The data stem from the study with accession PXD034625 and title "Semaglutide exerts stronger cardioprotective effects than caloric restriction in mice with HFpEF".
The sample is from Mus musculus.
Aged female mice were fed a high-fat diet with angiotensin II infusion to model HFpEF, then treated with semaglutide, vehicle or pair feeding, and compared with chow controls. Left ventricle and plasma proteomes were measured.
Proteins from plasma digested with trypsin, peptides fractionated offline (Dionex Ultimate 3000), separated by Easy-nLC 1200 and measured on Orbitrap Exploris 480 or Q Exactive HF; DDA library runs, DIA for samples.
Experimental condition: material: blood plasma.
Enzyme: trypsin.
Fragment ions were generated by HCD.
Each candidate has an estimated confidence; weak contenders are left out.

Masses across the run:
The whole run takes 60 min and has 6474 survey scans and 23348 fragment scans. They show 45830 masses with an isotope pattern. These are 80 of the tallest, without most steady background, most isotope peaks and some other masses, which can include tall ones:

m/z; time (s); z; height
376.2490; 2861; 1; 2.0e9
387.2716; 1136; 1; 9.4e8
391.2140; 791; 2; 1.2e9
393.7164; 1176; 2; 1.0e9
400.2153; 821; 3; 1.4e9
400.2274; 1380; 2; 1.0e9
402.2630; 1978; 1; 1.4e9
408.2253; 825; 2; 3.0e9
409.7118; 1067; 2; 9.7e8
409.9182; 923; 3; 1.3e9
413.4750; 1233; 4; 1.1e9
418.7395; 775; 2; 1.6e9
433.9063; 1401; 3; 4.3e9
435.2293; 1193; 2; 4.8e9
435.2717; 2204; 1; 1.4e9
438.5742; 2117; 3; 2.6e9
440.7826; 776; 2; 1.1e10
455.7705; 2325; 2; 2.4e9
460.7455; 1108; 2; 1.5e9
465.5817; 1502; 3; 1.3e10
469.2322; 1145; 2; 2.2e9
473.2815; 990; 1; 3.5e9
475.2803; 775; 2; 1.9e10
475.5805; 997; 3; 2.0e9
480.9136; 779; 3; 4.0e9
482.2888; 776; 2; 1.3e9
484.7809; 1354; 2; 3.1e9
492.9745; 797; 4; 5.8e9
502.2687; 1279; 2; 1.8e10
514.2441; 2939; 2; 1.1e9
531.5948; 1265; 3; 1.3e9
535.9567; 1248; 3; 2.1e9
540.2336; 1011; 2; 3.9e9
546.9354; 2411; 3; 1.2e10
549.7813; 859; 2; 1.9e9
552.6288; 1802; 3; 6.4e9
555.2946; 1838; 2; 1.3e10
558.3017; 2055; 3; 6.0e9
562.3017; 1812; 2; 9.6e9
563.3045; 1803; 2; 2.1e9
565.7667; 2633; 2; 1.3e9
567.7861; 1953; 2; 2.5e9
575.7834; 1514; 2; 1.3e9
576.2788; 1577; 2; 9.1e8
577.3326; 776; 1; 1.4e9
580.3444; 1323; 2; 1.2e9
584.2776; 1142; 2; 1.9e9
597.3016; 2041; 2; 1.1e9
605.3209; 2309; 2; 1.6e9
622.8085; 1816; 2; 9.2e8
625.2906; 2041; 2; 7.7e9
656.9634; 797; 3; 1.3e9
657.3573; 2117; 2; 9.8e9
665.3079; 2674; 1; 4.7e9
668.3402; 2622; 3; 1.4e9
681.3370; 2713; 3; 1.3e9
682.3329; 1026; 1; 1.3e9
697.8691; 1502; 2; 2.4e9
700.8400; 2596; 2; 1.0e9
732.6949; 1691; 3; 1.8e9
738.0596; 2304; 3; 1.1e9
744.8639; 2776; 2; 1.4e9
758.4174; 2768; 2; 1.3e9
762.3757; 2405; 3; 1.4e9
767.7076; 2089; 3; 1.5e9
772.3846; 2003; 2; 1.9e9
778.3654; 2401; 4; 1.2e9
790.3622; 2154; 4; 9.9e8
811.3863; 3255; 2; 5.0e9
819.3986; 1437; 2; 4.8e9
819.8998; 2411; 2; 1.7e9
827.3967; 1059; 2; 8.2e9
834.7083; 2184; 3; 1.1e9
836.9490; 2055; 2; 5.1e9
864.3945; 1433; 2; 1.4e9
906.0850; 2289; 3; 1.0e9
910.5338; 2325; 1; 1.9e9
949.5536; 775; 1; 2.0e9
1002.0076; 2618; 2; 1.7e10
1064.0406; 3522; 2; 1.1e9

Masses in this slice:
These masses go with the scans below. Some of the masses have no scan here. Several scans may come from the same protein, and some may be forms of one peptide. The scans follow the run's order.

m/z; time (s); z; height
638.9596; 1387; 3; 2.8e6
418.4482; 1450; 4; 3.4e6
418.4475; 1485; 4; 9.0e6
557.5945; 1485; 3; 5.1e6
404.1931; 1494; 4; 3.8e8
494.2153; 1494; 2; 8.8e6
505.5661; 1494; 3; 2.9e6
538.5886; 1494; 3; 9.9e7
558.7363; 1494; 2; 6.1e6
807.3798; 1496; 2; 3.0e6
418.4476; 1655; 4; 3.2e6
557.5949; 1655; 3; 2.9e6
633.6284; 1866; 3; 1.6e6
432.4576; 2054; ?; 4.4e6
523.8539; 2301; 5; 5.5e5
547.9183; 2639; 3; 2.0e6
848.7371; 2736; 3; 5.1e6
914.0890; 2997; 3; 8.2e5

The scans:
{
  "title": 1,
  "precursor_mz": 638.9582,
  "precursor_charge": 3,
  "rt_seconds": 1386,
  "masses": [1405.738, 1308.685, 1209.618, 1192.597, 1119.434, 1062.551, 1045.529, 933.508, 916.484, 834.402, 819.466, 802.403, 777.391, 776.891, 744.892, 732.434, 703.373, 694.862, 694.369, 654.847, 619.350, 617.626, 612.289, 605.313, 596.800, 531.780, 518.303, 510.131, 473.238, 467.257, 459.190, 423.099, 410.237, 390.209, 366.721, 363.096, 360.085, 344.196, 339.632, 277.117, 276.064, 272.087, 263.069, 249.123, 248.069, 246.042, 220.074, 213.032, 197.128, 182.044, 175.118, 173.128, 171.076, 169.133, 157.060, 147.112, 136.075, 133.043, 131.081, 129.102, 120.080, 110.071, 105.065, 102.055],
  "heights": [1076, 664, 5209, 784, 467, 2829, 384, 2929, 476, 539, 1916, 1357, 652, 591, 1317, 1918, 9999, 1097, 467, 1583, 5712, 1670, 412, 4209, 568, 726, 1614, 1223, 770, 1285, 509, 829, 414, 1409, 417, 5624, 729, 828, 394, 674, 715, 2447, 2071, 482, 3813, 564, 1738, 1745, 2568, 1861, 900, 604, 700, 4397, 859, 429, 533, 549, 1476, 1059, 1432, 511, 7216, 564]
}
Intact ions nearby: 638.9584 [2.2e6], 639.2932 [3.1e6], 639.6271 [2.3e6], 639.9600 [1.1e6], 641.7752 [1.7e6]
What it could be:
- SC[Carbamidomethyl]DM[Oxidation]PVFENSITKNTR | 0.99
Source protein: Complement factor H (Cfh, P06909)
Ion assignments: 102.055 imm. E | 120.080 imm. F | 133.043 imm. C(cam) | 169.133 int PV-CO | 175.118 y1 | 197.128 int PV | 220.074 a2 | 248.069 b2 | 249.123 int FE-CO | 263.069 int DM[Oxidation] | 276.064 int C[Carbamidomethyl]D | 277.117 int FE | 344.196 int PVF | 363.096 b3 | 366.721 y6 2+ | 390.209 y3 | 410.237 y7 2+ | 423.099 int C[Carbamidomethyl]DM[Oxidation] | 459.190 int DM[Oxidation]PV | 467.257 y8 2+ | 473.238 int PVFE | 510.131 b4 | 518.303 y4 | 531.780 y9 2+ | 596.800 y10-NH3 2+ | 605.313 y10 2+ | 617.626 parent-CH4SO 3+ | 619.350 y5 | 654.847 y11 2+ | 694.369 y12-H2O 2+ | 694.862 y12-NH3 2+ | 703.373 y12 2+ | 732.434 y6 | 744.892 y13-CH4SO 2+ | 776.891 y13 2+ | 777.391 y13 2+ M+1 | 802.403 y14-CH4SO 2+ | 819.466 y7 | 834.402 y14 2+ | 916.484 y8-NH3 | 933.508 y8 | 1045.529 y9-NH3 | 1062.551 y9 | 1119.434 b10-CH4SO | 1192.597 y10-NH3 | 1209.618 y10 | 1308.685 y11 | 1405.738 y12

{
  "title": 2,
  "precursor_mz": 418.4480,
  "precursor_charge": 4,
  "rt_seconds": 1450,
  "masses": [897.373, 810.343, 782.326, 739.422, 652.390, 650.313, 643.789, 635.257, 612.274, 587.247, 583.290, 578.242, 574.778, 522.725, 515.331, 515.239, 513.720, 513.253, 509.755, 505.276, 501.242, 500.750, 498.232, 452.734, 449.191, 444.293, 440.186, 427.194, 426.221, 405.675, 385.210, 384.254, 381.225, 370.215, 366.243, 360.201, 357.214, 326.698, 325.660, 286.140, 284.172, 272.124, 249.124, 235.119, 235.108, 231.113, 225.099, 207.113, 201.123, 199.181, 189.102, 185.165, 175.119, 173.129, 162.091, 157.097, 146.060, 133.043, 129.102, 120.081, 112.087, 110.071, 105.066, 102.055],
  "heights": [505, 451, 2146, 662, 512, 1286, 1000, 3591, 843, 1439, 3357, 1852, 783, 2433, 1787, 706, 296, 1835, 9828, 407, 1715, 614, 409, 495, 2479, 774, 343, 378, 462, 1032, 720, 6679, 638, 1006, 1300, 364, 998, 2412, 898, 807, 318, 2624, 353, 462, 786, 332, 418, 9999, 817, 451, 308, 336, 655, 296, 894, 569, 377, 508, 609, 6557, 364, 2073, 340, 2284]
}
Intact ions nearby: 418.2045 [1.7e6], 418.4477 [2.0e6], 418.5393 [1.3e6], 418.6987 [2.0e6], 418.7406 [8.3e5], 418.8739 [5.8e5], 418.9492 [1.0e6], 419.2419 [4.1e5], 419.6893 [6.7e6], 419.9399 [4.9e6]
What it could be:
- VGDLLEFSC[Carbamidomethyl]HSGH[Carbamidomethyl]R | 0.75
Source protein: Complement factor H (Cfh, P06909), if the peptide is right
Ion assignments: 102.055 imm. E | 110.071 imm. H | 112.087 imm. R-NH3 | 120.081 imm. F | 129.102 a2 | 133.043 imm. C(cam) | 157.097 b2 | 175.119 y1 | 272.124 b3 | 286.140 int GDL | 325.660 y5 2+ | 357.214 a4 | 385.210 b4 | 405.675 y6 2+ | 426.221 y3 | 440.186 y7-H2O 2+ | 449.191 y7 2+ | 513.253 y4 | 513.720 y8-H2O 2+ | 522.725 y8 2+ | 578.242 y9-H2O 2+ | 587.247 y9 2+ | 643.789 y10 2+ | 650.313 y5 | 810.343 y6 | 897.373 y7

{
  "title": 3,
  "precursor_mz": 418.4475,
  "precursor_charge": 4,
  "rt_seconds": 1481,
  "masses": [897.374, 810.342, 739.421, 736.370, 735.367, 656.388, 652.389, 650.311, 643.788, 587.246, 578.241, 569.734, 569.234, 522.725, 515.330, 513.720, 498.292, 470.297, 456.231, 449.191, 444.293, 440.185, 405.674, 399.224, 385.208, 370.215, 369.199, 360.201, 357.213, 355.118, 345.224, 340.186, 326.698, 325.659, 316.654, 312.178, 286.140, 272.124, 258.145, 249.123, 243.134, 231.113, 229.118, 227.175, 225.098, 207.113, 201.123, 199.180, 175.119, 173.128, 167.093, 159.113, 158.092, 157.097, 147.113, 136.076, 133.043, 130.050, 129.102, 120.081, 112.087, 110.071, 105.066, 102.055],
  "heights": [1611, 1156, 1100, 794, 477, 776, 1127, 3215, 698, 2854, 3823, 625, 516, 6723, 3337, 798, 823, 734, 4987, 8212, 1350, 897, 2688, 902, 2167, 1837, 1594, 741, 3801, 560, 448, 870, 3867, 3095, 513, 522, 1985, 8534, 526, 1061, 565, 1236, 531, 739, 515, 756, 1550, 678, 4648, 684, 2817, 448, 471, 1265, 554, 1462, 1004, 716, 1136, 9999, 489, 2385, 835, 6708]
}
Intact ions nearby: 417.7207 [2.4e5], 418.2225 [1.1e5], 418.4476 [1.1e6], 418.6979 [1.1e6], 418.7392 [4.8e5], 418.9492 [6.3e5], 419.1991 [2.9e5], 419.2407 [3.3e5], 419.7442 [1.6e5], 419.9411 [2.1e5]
What it could be:
- VGDLLEFSC[Carbamidomethyl]H[Carbamidomethyl]SGHR | 0.90
Source protein: Complement factor H (Cfh, P06909)
Ion assignments: 102.055 imm. E | 110.071 imm. H | 112.087 imm. R-NH3 | 120.081 imm. F | 129.102 a2 | 133.043 imm. C(cam) | 157.097 b2 | 158.092 y1-NH3 | 175.119 y1 | 199.180 int LL-CO | 201.123 int DL-CO | 227.175 int LL | 229.118 int DL | 243.134 int LE | 272.124 b3 | 286.140 int GDL | 312.178 y2 | 316.654 y5-H2O 2+ | 325.659 y5 2+ | 355.118 int C[Carbamidomethyl]H[Carbamidomethyl] | 357.213 a4 | 369.199 y3 | 385.208 b4 | 399.224 int GDLL | 405.674 y6 2+ | 440.185 y7-H2O 2+ | 449.191 y7 2+ | 456.231 y4 | 470.297 a5 | 498.292 b5 | 513.720 y8-H2O 2+ | 522.725 y8 2+ | 578.241 y9-H2O 2+ | 587.246 y9 2+ | 643.788 y10 2+ | 650.311 y5 | 810.342 y6 | 897.374 y7

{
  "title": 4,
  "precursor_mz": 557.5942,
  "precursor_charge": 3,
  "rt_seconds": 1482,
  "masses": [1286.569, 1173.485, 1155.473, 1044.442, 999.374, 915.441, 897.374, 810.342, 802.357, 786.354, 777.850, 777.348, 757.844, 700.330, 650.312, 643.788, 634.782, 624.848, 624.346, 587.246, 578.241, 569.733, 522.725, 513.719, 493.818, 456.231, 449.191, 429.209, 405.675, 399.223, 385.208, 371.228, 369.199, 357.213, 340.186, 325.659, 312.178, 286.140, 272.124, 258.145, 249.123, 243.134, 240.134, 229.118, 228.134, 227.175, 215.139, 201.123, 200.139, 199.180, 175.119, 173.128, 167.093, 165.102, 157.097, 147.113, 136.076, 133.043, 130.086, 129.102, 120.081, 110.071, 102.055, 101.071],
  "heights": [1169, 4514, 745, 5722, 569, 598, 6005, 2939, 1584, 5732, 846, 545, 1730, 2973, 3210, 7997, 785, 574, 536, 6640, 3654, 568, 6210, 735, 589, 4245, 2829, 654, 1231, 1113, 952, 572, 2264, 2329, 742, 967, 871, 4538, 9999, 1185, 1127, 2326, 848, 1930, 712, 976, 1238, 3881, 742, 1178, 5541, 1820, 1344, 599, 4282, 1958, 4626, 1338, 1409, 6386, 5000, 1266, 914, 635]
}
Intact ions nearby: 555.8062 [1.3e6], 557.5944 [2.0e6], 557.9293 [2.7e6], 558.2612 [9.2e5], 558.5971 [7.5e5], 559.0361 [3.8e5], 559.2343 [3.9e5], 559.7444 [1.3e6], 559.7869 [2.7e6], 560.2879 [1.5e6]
The same neutral mass as scan 3, at another charge and at about the same time. Shared peaks include that scan's y5 2+, y6, y6 2+, y7, y7 2+, y8 2+, y9 2+ and y10 2+.
What it could be:
- VGDLLEFSC[Carbamidomethyl]H[Carbamidomethyl]SGHR | 0.90
Source protein: Complement factor H (Cfh, P06909)
Ion assignments: 102.055 imm. E | 110.071 imm. H | 120.081 imm. F | 129.102 a2 | 133.043 imm. C(cam) | 157.097 b2 | 175.119 y1 | 199.180 int LL-CO | 201.123 int DL-CO | 215.139 int LE-CO | 227.175 int LL | 229.118 int DL | 243.134 int LE | 272.124 b3 | 286.140 int GDL | 312.178 y2 | 325.659 y5 2+ | 357.213 a4 | 369.199 y3 | 385.208 b4 | 399.223 int GDLL | 405.675 y6 2+ | 449.191 y7 2+ | 456.231 y4 | 513.719 y8-H2O 2+ | 522.725 y8 2+ | 578.241 y9-H2O 2+ | 587.246 y9 2+ | 634.782 y10-H2O 2+ | 643.788 y10 2+ | 650.312 y5 | 700.330 y11 2+ | 757.844 y12 2+ | 777.348 y13-H2O 2+ | 777.850 y13-H2O 2+ M+1 | 786.354 y13 2+ | 810.342 y6 | 897.374 y7 | 1044.442 y8 | 1155.473 y9-H2O | 1173.485 y9 | 1286.569 y10

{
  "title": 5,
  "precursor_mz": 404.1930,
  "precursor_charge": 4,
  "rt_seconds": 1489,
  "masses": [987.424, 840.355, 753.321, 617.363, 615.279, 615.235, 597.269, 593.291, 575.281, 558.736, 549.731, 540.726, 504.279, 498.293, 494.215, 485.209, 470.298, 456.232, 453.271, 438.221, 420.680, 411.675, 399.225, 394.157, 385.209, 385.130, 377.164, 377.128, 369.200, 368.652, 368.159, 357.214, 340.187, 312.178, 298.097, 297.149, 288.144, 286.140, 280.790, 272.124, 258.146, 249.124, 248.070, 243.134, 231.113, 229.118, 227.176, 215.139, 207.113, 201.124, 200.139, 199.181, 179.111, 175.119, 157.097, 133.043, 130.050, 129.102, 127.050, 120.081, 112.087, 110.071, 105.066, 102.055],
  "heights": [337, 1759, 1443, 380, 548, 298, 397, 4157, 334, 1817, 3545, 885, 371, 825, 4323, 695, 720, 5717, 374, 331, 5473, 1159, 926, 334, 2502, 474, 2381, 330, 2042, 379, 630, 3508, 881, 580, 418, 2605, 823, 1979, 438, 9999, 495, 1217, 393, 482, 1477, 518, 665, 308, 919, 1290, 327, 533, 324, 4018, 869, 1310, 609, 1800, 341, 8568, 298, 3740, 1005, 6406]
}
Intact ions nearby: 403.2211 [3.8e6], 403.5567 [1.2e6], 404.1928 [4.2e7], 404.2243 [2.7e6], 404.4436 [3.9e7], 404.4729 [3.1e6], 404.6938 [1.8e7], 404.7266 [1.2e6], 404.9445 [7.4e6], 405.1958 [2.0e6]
Compared with scan 4, this peptide measures about 57.02 Da lighter. Recurring here: scan 4's b2, b3, b4, y1, y2, y3 and y4. Shifted by that mass, divided by the ion's charge: scan 4's y5 to 593.291, y5 2+ to 297.149, y6 to 753.321, y6 2+ to 377.164, y7 to 840.355.
What it could be:
- VGDLLEFSC[Carbamidomethyl]HSGHR | 0.99
Source protein: Complement factor H (Cfh, P06909)
Ion assignments: 102.055 imm. E | 110.071 imm. H | 112.087 imm. R-NH3 | 120.081 imm. F | 129.102 a2 | 133.043 imm. C(cam) | 157.097 b2 | 175.119 y1 | 199.181 int LL-CO | 201.124 int DL-CO | 215.139 int LE-CO | 227.176 int LL | 229.118 int DL | 243.134 int LE | 248.070 int SC[Carbamidomethyl] | 272.124 b3 | 280.790 y7 3+ | 286.140 int GDL | 288.144 y5-H2O 2+ | 297.149 y5 2+ | 298.097 int C[Carbamidomethyl]H | 312.178 y2 | 357.214 a4 | 368.159 y6-H2O 2+ | 368.652 y6-NH3 2+ | 369.200 y3 | 377.164 y6 2+ | 385.130 int SC[Carbamidomethyl]H | 385.209 b4 | 399.225 int GDLL | 411.675 y7-H2O 2+ | 420.680 y7 2+ | 438.221 y4-H2O | 456.232 y4 | 470.298 a5 | 485.209 y8-H2O 2+ | 494.215 y8 2+ | 498.293 b5 | 549.731 y9-H2O 2+ | 558.736 y9 2+ | 575.281 y5-H2O | 593.291 y5 | 615.279 y10 2+ | 753.321 y6 | 840.355 y7 | 987.424 y8

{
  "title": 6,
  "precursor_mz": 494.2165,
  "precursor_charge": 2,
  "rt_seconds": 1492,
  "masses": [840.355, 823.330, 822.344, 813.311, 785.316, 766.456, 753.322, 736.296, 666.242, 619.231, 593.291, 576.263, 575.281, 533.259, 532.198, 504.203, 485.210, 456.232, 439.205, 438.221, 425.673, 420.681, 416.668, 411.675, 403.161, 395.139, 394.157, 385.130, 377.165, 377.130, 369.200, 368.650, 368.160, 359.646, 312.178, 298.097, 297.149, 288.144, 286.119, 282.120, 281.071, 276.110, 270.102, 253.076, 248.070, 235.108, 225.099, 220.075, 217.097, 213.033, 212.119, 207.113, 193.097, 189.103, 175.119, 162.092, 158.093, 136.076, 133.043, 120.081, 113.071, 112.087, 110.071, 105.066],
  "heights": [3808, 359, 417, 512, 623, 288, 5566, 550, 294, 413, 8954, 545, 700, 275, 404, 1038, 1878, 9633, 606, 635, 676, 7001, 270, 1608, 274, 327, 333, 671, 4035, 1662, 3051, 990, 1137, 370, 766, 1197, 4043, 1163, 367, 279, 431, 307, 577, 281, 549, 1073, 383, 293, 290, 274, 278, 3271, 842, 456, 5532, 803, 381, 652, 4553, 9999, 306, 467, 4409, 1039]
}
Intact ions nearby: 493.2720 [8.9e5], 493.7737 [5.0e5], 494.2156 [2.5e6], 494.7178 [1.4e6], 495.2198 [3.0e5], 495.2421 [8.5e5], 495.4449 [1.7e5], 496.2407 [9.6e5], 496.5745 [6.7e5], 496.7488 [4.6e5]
Relative to scan 5, the neutral mass is about 626.32 Da lighter. The two peak together, so the shorter may have broken off the longer in the ion source. Shared peaks include scan 5's y3, y4, y5, y5 2+, y6, y6 2+, y7 and y7 2+.
What it could be:
- FSC[Carbamidomethyl]HSGHR | 0.99
Source protein: Complement factor H (Cfh, P06909)
Ion assignments: 110.071 imm. H | 112.087 imm. R-NH3 | 120.081 imm. F | 133.043 imm. C(cam) | 158.093 y1-NH3 | 175.119 y1 | 207.113 a2 | 217.097 b2-H2O | 220.075 int SC[Carbamidomethyl]-CO | 225.099 int HS | 235.108 b2 | 248.070 int SC[Carbamidomethyl] | 270.102 int C[Carbamidomethyl]H-CO | 282.120 int HSG | 288.144 y5-H2O 2+ | 297.149 y5 2+ | 298.097 int C[Carbamidomethyl]H | 312.178 y2 | 368.160 y6-H2O 2+ | 368.650 y6-NH3 2+ | 369.200 y3 | 377.130 b3-H2O | 377.165 y6 2+ | 385.130 int SC[Carbamidomethyl]H | 395.139 b3 | 411.675 y7-H2O 2+ | 420.681 y7 2+ | 438.221 y4-H2O | 439.205 y4-NH3 | 456.232 y4 | 485.210 parent-H2O 2+ | 504.203 a4 | 532.198 b4 | 575.281 y5-H2O | 576.263 y5-NH3 | 593.291 y5 | 619.231 b5 | 736.296 y6-NH3 | 753.322 y6 | 785.316 a7 | 813.311 b7 | 822.344 y7-H2O | 823.330 y7-NH3 | 840.355 y7

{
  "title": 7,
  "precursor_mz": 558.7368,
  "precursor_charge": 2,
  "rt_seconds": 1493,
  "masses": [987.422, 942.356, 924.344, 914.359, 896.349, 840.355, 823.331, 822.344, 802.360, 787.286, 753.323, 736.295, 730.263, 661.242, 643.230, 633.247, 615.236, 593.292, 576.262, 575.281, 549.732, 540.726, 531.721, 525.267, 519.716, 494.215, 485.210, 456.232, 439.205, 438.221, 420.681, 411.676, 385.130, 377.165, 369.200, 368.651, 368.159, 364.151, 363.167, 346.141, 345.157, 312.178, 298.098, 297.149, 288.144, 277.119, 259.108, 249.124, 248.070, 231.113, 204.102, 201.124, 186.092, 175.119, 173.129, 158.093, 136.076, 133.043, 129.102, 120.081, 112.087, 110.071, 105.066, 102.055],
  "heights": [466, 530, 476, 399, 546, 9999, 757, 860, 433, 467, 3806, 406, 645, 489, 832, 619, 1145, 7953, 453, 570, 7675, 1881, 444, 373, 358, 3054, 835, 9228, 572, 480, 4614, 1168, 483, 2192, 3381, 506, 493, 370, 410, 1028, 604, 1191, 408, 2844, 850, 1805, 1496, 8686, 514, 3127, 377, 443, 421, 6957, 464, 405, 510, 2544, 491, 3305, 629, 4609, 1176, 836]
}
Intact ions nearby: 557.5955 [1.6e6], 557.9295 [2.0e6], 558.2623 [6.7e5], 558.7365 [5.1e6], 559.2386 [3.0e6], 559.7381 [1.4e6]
Relative to scan 6, this peptide measures about 129.04 Da heavier. The two peak together, so the shorter may have broken off the longer in the ion source. Recurring here: scan 6's y3, y4, y5, y5 2+, y6, y6 2+, y7 and y7 2+. Shifted by that mass: that scan's b2 to 364.151 (b3 here), b4 to 661.242 (b5 here), b7 to 942.356 (b8 here).
What it could be:
- EFSC[Carbamidomethyl]HSGHR | 0.99
Source protein: Complement factor H (Cfh, P06909)
Ion assignments: 102.055 a1 | 110.071 imm. H | 112.087 imm. R-NH3 | 120.081 imm. F | 133.043 imm. C(cam) | 158.093 y1-NH3 | 175.119 y1 | 248.070 int SC[Carbamidomethyl] | 249.124 a2 | 259.108 b2-H2O | 277.119 b2 | 288.144 y5-H2O 2+ | 297.149 y5 2+ | 298.098 int C[Carbamidomethyl]H | 312.178 y2 | 346.141 b3-H2O | 364.151 b3 | 368.159 y6-H2O 2+ | 368.651 y6-NH3 2+ | 369.200 y3 | 377.165 y6 2+ | 385.130 int SC[Carbamidomethyl]H | 411.676 y7-H2O 2+ | 420.681 y7 2+ | 438.221 y4-H2O | 439.205 y4-NH3 | 456.232 y4 | 485.210 y8-H2O 2+ | 494.215 y8 2+ | 549.732 parent-H2O 2+ | 575.281 y5-H2O | 576.262 y5-NH3 | 593.292 y5 | 633.247 a5 | 643.230 b5-H2O | 661.242 b5 | 730.263 b6-H2O | 736.295 y6-NH3 | 753.323 y6 | 787.286 b7-H2O | 822.344 y7-H2O | 823.331 y7-NH3 | 840.355 y7 | 914.359 a8 | 924.344 b8-H2O | 942.356 b8 | 987.422 y8

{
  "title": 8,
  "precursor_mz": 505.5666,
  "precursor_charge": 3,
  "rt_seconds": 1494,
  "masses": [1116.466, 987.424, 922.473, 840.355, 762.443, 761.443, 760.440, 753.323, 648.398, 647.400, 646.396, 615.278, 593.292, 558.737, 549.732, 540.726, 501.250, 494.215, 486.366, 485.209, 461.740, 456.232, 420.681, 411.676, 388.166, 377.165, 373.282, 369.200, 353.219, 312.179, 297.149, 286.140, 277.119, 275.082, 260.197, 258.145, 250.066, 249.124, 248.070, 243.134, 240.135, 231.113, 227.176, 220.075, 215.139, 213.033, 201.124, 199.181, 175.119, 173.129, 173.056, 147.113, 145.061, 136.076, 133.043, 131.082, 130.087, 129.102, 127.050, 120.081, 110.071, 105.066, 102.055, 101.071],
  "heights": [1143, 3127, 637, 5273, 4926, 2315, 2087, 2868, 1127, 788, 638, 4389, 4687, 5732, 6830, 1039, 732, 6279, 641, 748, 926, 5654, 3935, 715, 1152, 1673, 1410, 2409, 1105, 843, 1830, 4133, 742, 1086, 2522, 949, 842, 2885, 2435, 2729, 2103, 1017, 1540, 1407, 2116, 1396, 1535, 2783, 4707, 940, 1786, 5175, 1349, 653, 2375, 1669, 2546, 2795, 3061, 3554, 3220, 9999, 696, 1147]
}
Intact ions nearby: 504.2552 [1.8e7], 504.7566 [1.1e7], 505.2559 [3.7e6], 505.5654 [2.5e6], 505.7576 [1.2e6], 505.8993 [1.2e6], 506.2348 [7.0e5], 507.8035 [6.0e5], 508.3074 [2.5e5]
Compared with scan 5, this peptide measures about 99.06 Da lighter. The two peak together, so the shorter may have broken off the longer in the ion source. The peaks in common include that scan's y6, y6 2+, y7, y7 2+, y8, y8 2+, y9 2+ and y10 2+. Shifted by that mass: scan 5's b3 to 173.056 (b2 here), b4 to 286.140 (b3 here).
What it could be:
- GDLLEFSC[Carbamidomethyl]HSGHR | 0.99
Source protein: Complement factor H (Cfh, P06909)
Ion assignments: 102.055 imm. E | 110.071 imm. H | 120.081 imm. F | 133.043 imm. C(cam) | 145.061 a2 | 173.056 b2 | 175.119 y1 | 199.181 int LL-CO | 215.139 int LE-CO | 220.075 int SC[Carbamidomethyl]-CO | 227.176 int LL | 243.134 int LE | 248.070 int SC[Carbamidomethyl] | 249.124 int EF-CO | 258.145 a3 | 277.119 int EF | 286.140 b3 | 297.149 y5 2+ | 312.179 y2 | 369.200 y3 | 377.165 y6 2+ | 411.676 y7-H2O 2+ | 420.681 y7 2+ | 456.232 y4 | 485.209 y8-H2O 2+ | 494.215 y8 2+ | 549.732 y9-H2O 2+ | 558.737 y9 2+ | 593.292 y5 | 615.278 y10 2+ | 753.323 y6 | 840.355 y7 | 987.424 y8 | 1116.466 y9

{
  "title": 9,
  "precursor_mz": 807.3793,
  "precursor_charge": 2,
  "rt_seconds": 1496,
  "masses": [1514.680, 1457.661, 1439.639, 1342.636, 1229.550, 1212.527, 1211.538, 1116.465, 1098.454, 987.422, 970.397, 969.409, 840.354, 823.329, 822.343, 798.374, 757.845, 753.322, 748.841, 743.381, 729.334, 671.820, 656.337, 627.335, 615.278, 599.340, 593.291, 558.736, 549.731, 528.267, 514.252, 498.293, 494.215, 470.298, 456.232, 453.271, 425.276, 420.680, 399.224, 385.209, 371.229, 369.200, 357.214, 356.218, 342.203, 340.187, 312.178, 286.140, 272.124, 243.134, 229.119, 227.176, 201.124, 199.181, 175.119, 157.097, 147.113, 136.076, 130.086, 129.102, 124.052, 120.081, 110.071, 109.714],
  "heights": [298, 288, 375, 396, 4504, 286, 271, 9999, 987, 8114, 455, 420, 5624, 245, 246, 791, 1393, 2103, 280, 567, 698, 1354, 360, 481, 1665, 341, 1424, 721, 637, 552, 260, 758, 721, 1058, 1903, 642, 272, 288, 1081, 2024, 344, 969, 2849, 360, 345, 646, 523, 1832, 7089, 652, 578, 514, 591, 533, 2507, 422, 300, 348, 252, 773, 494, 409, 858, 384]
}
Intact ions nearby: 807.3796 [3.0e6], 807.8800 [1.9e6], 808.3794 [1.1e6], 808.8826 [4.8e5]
Same neutral mass as scan 5, in a different charge state and at about the same time. Recurring here: that scan's y5, y6, y7, y7 2+, y8, y8 2+, y9 2+ and y10 2+.
What it could be:
- VGDLLEFSC[Carbamidomethyl]HSGHR | 0.99
Source protein: Complement factor H (Cfh, P06909)
Ion assignments: 110.071 imm. H | 120.081 imm. F | 129.102 a2 | 157.097 b2 | 175.119 y1 | 199.181 int LL-CO | 201.124 int DL-CO | 227.176 int LL | 229.119 int DL | 243.134 int LE | 272.124 b3 | 286.140 int GDL | 312.178 y2 | 342.203 int DLL | 356.218 int LLE | 357.214 a4 | 369.200 y3 | 385.209 b4 | 399.224 int GDLL | 420.680 y7 2+ | 456.232 y4 | 470.298 a5 | 494.215 y8 2+ | 498.293 b5 | 549.731 y9-H2O 2+ | 558.736 y9 2+ | 593.291 y5 | 599.340 a6 | 615.278 y10 2+ | 627.335 b6 | 671.820 y11 2+ | 729.334 y12 2+ | 748.841 y13-H2O 2+ | 753.322 y6 | 757.845 y13 2+ | 798.374 parent-H2O 2+ | 822.343 y7-H2O | 823.329 y7-NH3 | 840.354 y7 | 969.409 y8-H2O | 970.397 y8-NH3 | 987.422 y8 | 1098.454 y9-H2O | 1116.465 y9 | 1211.538 y10-H2O | 1212.527 y10-NH3 | 1229.550 y10 | 1342.636 y11 | 1439.639 b13 | 1457.661 y12 | 1514.680 y13

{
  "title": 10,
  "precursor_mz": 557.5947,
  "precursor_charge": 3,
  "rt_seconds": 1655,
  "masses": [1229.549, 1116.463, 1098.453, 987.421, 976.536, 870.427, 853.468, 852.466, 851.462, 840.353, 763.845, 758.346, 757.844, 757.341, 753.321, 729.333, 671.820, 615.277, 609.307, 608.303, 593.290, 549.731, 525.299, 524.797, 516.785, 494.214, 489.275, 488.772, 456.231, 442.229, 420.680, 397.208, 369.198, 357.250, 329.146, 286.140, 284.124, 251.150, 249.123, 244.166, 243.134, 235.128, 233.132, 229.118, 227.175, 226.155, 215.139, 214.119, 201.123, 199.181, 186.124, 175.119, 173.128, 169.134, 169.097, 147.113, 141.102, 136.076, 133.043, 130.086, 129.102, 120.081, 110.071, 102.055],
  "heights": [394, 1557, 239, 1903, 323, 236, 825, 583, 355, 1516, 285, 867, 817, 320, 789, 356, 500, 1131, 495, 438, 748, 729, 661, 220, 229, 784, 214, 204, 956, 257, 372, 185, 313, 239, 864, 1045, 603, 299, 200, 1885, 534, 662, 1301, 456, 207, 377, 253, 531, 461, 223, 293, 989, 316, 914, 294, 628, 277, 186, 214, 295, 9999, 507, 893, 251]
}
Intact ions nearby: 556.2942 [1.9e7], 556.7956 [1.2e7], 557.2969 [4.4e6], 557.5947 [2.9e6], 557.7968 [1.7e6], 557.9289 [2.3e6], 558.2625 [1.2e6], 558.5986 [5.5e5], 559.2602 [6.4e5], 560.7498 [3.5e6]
Same neutral mass as scan 3, in a different charge state, but 3 min later. A modification may sit on another residue here, which would move the fragments between the two sites. Shared peaks include scan 3's y1, y3 and y4.
What it could be:
- [Carbamidomethyl]-VGDLLEFSC[Carbamidomethyl]HSGHR | 0.85
Source protein: Complement factor H (Cfh, P06909)
Ion assignments: 102.055 imm. E | 110.071 imm. H | 120.081 imm. F | 129.102 a1 | 133.043 imm. C(cam) | 175.119 y1 | 186.124 a2 | 199.181 int LL-CO | 201.123 int DL-CO | 214.119 b2 | 215.139 int LE-CO | 227.175 int LL | 229.118 int DL | 243.134 int LE | 286.140 int GDL | 329.146 b3 | 369.198 y3 | 420.680 y7 2+ | 442.229 b4 | 456.231 y4 | 494.214 y8 2+ | 549.731 y9-H2O 2+ | 593.290 y5 | 615.277 y10 2+ | 671.820 y11 2+ | 729.333 y12 2+ | 753.321 y6 | 757.844 y13 2+ | 758.346 y13 2+ M+1 | 840.353 y7 | 987.421 y8 | 1098.453 y9-H2O | 1116.463 y9 | 1229.549 y10

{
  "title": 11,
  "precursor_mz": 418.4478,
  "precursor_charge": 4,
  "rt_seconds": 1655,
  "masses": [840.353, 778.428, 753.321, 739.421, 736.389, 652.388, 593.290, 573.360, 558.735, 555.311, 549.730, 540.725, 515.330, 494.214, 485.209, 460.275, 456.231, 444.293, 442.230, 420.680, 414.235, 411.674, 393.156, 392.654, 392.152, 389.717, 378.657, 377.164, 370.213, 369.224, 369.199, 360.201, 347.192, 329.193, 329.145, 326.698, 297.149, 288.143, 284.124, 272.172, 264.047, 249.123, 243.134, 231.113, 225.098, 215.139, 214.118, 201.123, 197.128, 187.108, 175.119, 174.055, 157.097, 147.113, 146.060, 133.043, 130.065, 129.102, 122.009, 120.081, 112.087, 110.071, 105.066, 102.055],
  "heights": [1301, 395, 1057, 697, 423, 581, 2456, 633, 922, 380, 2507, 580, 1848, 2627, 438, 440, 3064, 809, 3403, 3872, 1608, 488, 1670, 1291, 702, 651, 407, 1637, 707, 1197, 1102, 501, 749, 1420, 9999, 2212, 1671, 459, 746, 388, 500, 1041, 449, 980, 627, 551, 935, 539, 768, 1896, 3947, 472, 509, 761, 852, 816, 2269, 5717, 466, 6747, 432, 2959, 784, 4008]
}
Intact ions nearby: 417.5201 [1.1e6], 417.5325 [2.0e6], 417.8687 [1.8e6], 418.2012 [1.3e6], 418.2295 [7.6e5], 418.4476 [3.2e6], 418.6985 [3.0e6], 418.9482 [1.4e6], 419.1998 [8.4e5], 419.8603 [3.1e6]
The same neutral mass as scan 10, in a different charge state and at about the same time. Shared peaks include that scan's y1, y3, y4, y5, y6, y7, y7 2+ and y8 2+.
What it could be:
- [Carbamidomethyl]-VGDLLEFSC[Carbamidomethyl]HSGHR | 0.90
Source protein: Complement factor H (Cfh, P06909)
Ion assignments: 102.055 imm. E | 110.071 imm. H | 112.087 imm. R-NH3 | 120.081 imm. F | 129.102 a1 | 133.043 imm. C(cam) | 157.097 b1 | 175.119 y1 | 214.118 b2 | 215.139 int LE-CO | 225.098 int HS | 243.134 int LE | 288.143 y5-H2O 2+ | 297.149 y5 2+ | 329.145 b3 | 369.199 y3 | 377.164 y6 2+ | 411.674 y7-H2O 2+ | 414.235 a4 | 420.680 y7 2+ | 442.230 b4 | 456.231 y4 | 485.209 y8-H2O 2+ | 494.214 y8 2+ | 549.730 y9-H2O 2+ | 555.311 b5 | 558.735 y9 2+ | 593.290 y5 | 753.321 y6 | 840.353 y7

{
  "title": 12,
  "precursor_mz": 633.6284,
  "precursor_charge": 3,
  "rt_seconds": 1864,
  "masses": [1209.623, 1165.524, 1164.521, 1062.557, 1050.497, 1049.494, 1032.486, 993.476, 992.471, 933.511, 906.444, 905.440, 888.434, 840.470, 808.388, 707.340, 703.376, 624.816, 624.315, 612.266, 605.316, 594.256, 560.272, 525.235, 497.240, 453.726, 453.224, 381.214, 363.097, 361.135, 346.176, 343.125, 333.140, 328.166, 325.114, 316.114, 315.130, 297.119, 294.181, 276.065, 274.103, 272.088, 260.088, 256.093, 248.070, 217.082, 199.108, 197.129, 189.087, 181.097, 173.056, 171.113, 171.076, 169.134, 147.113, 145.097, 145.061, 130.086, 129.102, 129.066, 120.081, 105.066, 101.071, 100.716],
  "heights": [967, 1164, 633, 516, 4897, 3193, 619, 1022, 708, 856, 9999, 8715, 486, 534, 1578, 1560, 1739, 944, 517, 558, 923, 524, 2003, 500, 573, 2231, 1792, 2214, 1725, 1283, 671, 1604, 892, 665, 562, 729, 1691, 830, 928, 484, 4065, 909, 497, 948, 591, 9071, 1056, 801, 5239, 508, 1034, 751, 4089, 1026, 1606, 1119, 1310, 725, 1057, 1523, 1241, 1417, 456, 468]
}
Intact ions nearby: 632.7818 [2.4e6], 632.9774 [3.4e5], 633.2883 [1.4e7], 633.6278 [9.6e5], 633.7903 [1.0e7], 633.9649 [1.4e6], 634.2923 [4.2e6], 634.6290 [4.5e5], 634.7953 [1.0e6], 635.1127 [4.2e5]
Compared with scan 1, the neutral mass is about 15.99 Da lighter. Shared peaks include that scan's b2, b3, y8, y9, y10, y10 2+ and y12 2+.
What it could be:
- SC[Carbamidomethyl]DMPVFENSITKNTR | 0.90
Source protein: Complement factor H (Cfh, P06909)
Ion assignments: 120.081 imm. F | 248.070 b2 | 363.097 b3 | 605.316 y10 2+ | 703.376 y12 2+ | 933.511 y8 | 1062.557 y9 | 1209.623 y10

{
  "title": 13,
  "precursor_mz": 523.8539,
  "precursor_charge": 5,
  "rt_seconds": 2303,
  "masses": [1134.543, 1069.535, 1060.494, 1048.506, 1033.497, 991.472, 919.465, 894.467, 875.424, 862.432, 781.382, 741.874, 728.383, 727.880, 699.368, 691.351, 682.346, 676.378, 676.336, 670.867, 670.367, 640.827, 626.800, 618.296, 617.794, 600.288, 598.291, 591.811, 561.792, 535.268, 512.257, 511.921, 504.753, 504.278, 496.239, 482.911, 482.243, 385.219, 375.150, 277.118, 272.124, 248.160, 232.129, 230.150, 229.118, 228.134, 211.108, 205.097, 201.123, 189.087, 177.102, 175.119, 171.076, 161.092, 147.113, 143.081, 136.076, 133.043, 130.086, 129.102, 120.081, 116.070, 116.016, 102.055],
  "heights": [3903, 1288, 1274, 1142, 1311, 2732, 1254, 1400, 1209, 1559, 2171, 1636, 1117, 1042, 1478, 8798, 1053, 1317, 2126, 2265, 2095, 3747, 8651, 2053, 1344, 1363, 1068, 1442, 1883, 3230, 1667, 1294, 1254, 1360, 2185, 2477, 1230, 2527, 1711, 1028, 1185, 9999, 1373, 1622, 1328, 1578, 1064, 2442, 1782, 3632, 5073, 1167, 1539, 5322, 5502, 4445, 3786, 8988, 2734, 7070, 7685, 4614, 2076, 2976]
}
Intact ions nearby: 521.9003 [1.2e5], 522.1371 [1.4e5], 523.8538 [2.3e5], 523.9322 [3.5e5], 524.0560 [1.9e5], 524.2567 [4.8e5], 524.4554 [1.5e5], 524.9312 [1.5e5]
What it could be:
- LNDKLDYEC[Carbamidomethyl]LVGFENEYKHTK | 0.99
Source protein: Complement factor H (Cfh, P06909)
Ion assignments: 102.055 imm. E | 116.070 y2-NH3 2+ | 120.081 imm. F | 129.102 y1-H2O | 130.086 y1-NH3 | 133.043 imm. C(cam) | 136.076 imm. Y | 147.113 y1 | 177.102 int GF-CO | 201.123 int LD-CO | 205.097 int GF | 211.108 b2-NH3 | 228.134 b2 | 229.118 int LD | 230.150 y2-H2O | 248.160 y2 | 277.118 int FE | 385.219 y3 | 496.239 b8 2+ | 598.291 y9 2+ | 617.794 y10-H2O 2+ | 626.800 y10 2+ | 676.336 y11 2+ | 676.378 y5 | 682.346 b6-NH3 | 699.368 b6 | 862.432 b7 | 919.465 y7 | 991.472 b8 | 1048.506 y8

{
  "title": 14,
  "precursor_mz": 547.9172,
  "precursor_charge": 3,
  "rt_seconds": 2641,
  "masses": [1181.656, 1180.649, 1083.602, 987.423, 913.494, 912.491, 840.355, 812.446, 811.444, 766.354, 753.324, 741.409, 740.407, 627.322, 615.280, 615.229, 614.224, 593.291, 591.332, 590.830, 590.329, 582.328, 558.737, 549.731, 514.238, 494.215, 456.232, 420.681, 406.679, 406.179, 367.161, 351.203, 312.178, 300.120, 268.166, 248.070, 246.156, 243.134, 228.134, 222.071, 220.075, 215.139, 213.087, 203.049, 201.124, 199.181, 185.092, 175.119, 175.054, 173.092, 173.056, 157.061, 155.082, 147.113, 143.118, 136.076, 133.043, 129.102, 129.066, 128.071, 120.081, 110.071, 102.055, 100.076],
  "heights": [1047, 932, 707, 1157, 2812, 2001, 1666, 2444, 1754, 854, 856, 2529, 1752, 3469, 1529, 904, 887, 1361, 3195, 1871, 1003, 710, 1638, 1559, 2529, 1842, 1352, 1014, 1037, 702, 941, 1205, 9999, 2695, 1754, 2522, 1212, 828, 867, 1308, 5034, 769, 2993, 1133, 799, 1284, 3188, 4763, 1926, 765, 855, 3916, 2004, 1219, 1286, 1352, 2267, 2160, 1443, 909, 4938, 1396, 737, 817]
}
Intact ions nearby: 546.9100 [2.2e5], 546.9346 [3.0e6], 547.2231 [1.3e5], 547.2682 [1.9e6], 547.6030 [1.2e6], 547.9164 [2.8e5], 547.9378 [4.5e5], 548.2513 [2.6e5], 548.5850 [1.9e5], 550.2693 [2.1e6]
Against scan 9, the neutral mass is about 27.99 Da heavier. Recurring here: that scan's y5, y6, y7, y7 2+, y8, y8 2+, y9 2+ and y10 2+.
What it could be:
- [Formyl]-VGDLLEFSC[Carbamidomethyl]HSGHR | 0.85
Source protein: Complement factor H (Cfh, P06909)
Ion assignments: 100.076 a1 | 102.055 imm. E | 110.071 imm. H | 120.081 imm. F | 128.071 b1 | 133.043 imm. C(cam) | 175.119 y1 | 185.092 b2 | 300.120 b3 | 312.178 y2 | 420.681 y7 2+ | 456.232 y4 | 494.215 y8 2+ | 549.731 y9-H2O 2+ | 558.737 y9 2+ | 593.291 y5 | 615.280 y10 2+ | 753.324 y6 | 840.355 y7 | 987.423 y8

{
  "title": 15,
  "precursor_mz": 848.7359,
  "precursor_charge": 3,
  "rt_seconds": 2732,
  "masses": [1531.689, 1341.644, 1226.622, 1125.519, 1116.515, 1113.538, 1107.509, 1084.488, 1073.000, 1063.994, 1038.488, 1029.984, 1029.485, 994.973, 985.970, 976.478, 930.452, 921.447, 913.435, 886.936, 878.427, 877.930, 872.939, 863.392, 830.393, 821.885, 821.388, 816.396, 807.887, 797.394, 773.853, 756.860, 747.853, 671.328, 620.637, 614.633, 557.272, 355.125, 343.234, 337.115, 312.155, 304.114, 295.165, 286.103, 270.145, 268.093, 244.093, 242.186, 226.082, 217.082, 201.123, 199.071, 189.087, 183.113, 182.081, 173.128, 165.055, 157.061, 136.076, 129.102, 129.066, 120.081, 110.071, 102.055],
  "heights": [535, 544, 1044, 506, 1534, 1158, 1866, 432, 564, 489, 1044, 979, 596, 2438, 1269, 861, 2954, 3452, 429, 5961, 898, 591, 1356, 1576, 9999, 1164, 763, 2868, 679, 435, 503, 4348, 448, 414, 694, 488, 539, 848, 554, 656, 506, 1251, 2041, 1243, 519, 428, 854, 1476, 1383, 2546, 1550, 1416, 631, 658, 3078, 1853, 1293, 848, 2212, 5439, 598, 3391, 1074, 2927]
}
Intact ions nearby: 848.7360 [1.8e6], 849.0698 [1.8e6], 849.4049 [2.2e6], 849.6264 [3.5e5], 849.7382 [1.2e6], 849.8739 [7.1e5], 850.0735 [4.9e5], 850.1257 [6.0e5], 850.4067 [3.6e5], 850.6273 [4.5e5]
What it could be:
- IKTC[Carbamidomethyl]SASDIHIDNGFLSESSSIY | 0.99
Source protein: Complement factor H (Cfh, P06909)
Ion assignments: 102.055 imm. E | 110.071 imm. H | 120.081 imm. F | 136.076 imm. Y | 173.128 int LS-CO | 182.081 y1 | 183.113 int LS-H2O | 189.087 int SE-CO | 199.071 int SE-H2O | 201.123 int LS | 217.082 int SE | 242.186 b2 | 286.103 int SES-H2O | 295.165 y2 | 304.114 int SES | 343.234 b3 | 557.272 b10 2+ | 671.328 b12 2+ | 747.853 b14-H2O 2+ | 756.860 b14 2+ | 821.388 b15-H2O 2+ | 821.885 b15-NH3 2+ | 830.393 b15 2+ | 863.392 b8 | 877.930 b16-H2O 2+ | 878.427 b16-NH3 2+ | 886.936 b16 2+ | 921.447 b17-H2O 2+ | 930.452 b17 2+ | 976.478 b9 | 985.970 b18-H2O 2+ | 994.973 b18 2+ | 1029.485 b19-H2O 2+ | 1029.984 b19-NH3 2+ | 1038.488 b19 2+ | 1073.000 b20-H2O 2+ | 1113.538 b10 | 1116.515 b21-H2O 2+ | 1125.519 b21 2+ | 1226.622 b11 | 1341.644 b12

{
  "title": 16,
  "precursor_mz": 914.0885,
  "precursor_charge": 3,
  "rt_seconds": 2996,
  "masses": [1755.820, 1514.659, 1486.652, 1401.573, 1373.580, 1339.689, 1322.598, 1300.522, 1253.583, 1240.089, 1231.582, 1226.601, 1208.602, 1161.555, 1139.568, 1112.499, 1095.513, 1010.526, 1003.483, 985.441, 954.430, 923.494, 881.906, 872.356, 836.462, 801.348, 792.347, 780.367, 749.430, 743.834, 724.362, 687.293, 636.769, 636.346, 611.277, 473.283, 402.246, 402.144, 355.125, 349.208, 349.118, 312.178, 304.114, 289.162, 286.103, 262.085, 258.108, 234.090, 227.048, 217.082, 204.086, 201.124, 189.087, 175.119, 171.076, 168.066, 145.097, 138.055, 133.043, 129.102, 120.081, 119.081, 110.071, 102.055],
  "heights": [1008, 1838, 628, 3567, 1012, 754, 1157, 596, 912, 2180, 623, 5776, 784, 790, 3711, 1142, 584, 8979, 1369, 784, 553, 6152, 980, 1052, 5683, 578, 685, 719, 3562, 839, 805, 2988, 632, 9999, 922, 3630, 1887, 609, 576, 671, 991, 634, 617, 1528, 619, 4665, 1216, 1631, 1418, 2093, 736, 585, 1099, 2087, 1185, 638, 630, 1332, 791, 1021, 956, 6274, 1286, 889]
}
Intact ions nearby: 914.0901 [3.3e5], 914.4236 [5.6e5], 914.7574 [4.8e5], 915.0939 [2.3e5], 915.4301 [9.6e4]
What it could be:
- TC[Carbamidomethyl]SASDIHIDN[Ammonia-loss]GFLSESSSIYALNR | 0.70
Source protein: Complement factor H (Cfh, P06909), if the peptide is right
Ion assignments: 102.055 imm. E | 110.071 imm. H | 120.081 imm. F | 133.043 imm. C(cam) | 175.119 y1 | 189.087 int SE-CO | 201.124 int LS | 217.082 int SE | 234.090 a2 | 262.085 b2 | 286.103 int SES-H2O | 289.162 y2 | 304.114 int SES | 349.118 b3 | 402.144 b4-H2O | 402.246 y3 | 473.283 y4 | 636.346 y5 | 749.430 y6 | 792.347 b15-H2O 2+ | 801.348 b15 2+ | 836.462 y7 | 872.356 b8 | 923.494 y8 | 985.441 b9 | 1003.483 y18 2+ | 1010.526 y9 | 1139.568 y10 | 1226.601 y11 | 1231.582 y23-NH3 2+ | 1240.089 y23 2+ | 1339.689 y12 | 1373.580 a13 | 1401.573 b13 | 1514.659 b14 | 1755.820 y16

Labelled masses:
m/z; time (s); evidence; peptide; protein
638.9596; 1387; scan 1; SC[Carbamidomethyl]DM[Oxidation]PVFENSITKNTR; Cfh
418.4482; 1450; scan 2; VGDLLEFSC[Carbamidomethyl]HSGH[Carbamidomethyl]R (uncertain); Cfh, if the peptide is right
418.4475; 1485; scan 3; VGDLLEFSC[Carbamidomethyl]H[Carbamidomethyl]SGHR; Cfh
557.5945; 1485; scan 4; VGDLLEFSC[Carbamidomethyl]H[Carbamidomethyl]SGHR; Cfh
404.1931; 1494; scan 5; VGDLLEFSC[Carbamidomethyl]HSGHR; Cfh
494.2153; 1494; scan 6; FSC[Carbamidomethyl]HSGHR; Cfh
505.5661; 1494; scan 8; GDLLEFSC[Carbamidomethyl]HSGHR; Cfh
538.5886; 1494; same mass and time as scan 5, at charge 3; VGDLLEFSC[Carbamidomethyl]HSGHR; Cfh
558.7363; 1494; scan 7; EFSC[Carbamidomethyl]HSGHR; Cfh
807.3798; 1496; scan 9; VGDLLEFSC[Carbamidomethyl]HSGHR; Cfh
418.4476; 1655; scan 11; [Carbamidomethyl]-VGDLLEFSC[Carbamidomethyl]HSGHR; Cfh
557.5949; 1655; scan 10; [Carbamidomethyl]-VGDLLEFSC[Carbamidomethyl]HSGHR; Cfh
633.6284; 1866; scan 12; SC[Carbamidomethyl]DMPVFENSITKNTR; Cfh
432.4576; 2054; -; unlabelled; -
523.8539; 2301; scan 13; LNDKLDYEC[Carbamidomethyl]LVGFENEYKHTK; Cfh
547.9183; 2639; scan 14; [Formyl]-VGDLLEFSC[Carbamidomethyl]HSGHR; Cfh
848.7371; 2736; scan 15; IKTC[Carbamidomethyl]SASDIHIDNGFLSESSSIY; Cfh
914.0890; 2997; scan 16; TC[Carbamidomethyl]SASDIHIDN[Ammonia-loss]GFLSESSSIYALNR (uncertain); Cfh, if the peptide is right

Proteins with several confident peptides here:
- Scans 1, 3, 4, 5, 6, 7, 8, 9, 10, 11, 12, 13, 14 and 15: 7 peptides of Complement factor H (Cfh, P06909). These scans cover residues 445-467, 508-523, 528-548 and 589-602 of its 1234 residues. Scans 2 and 16 may belong here too.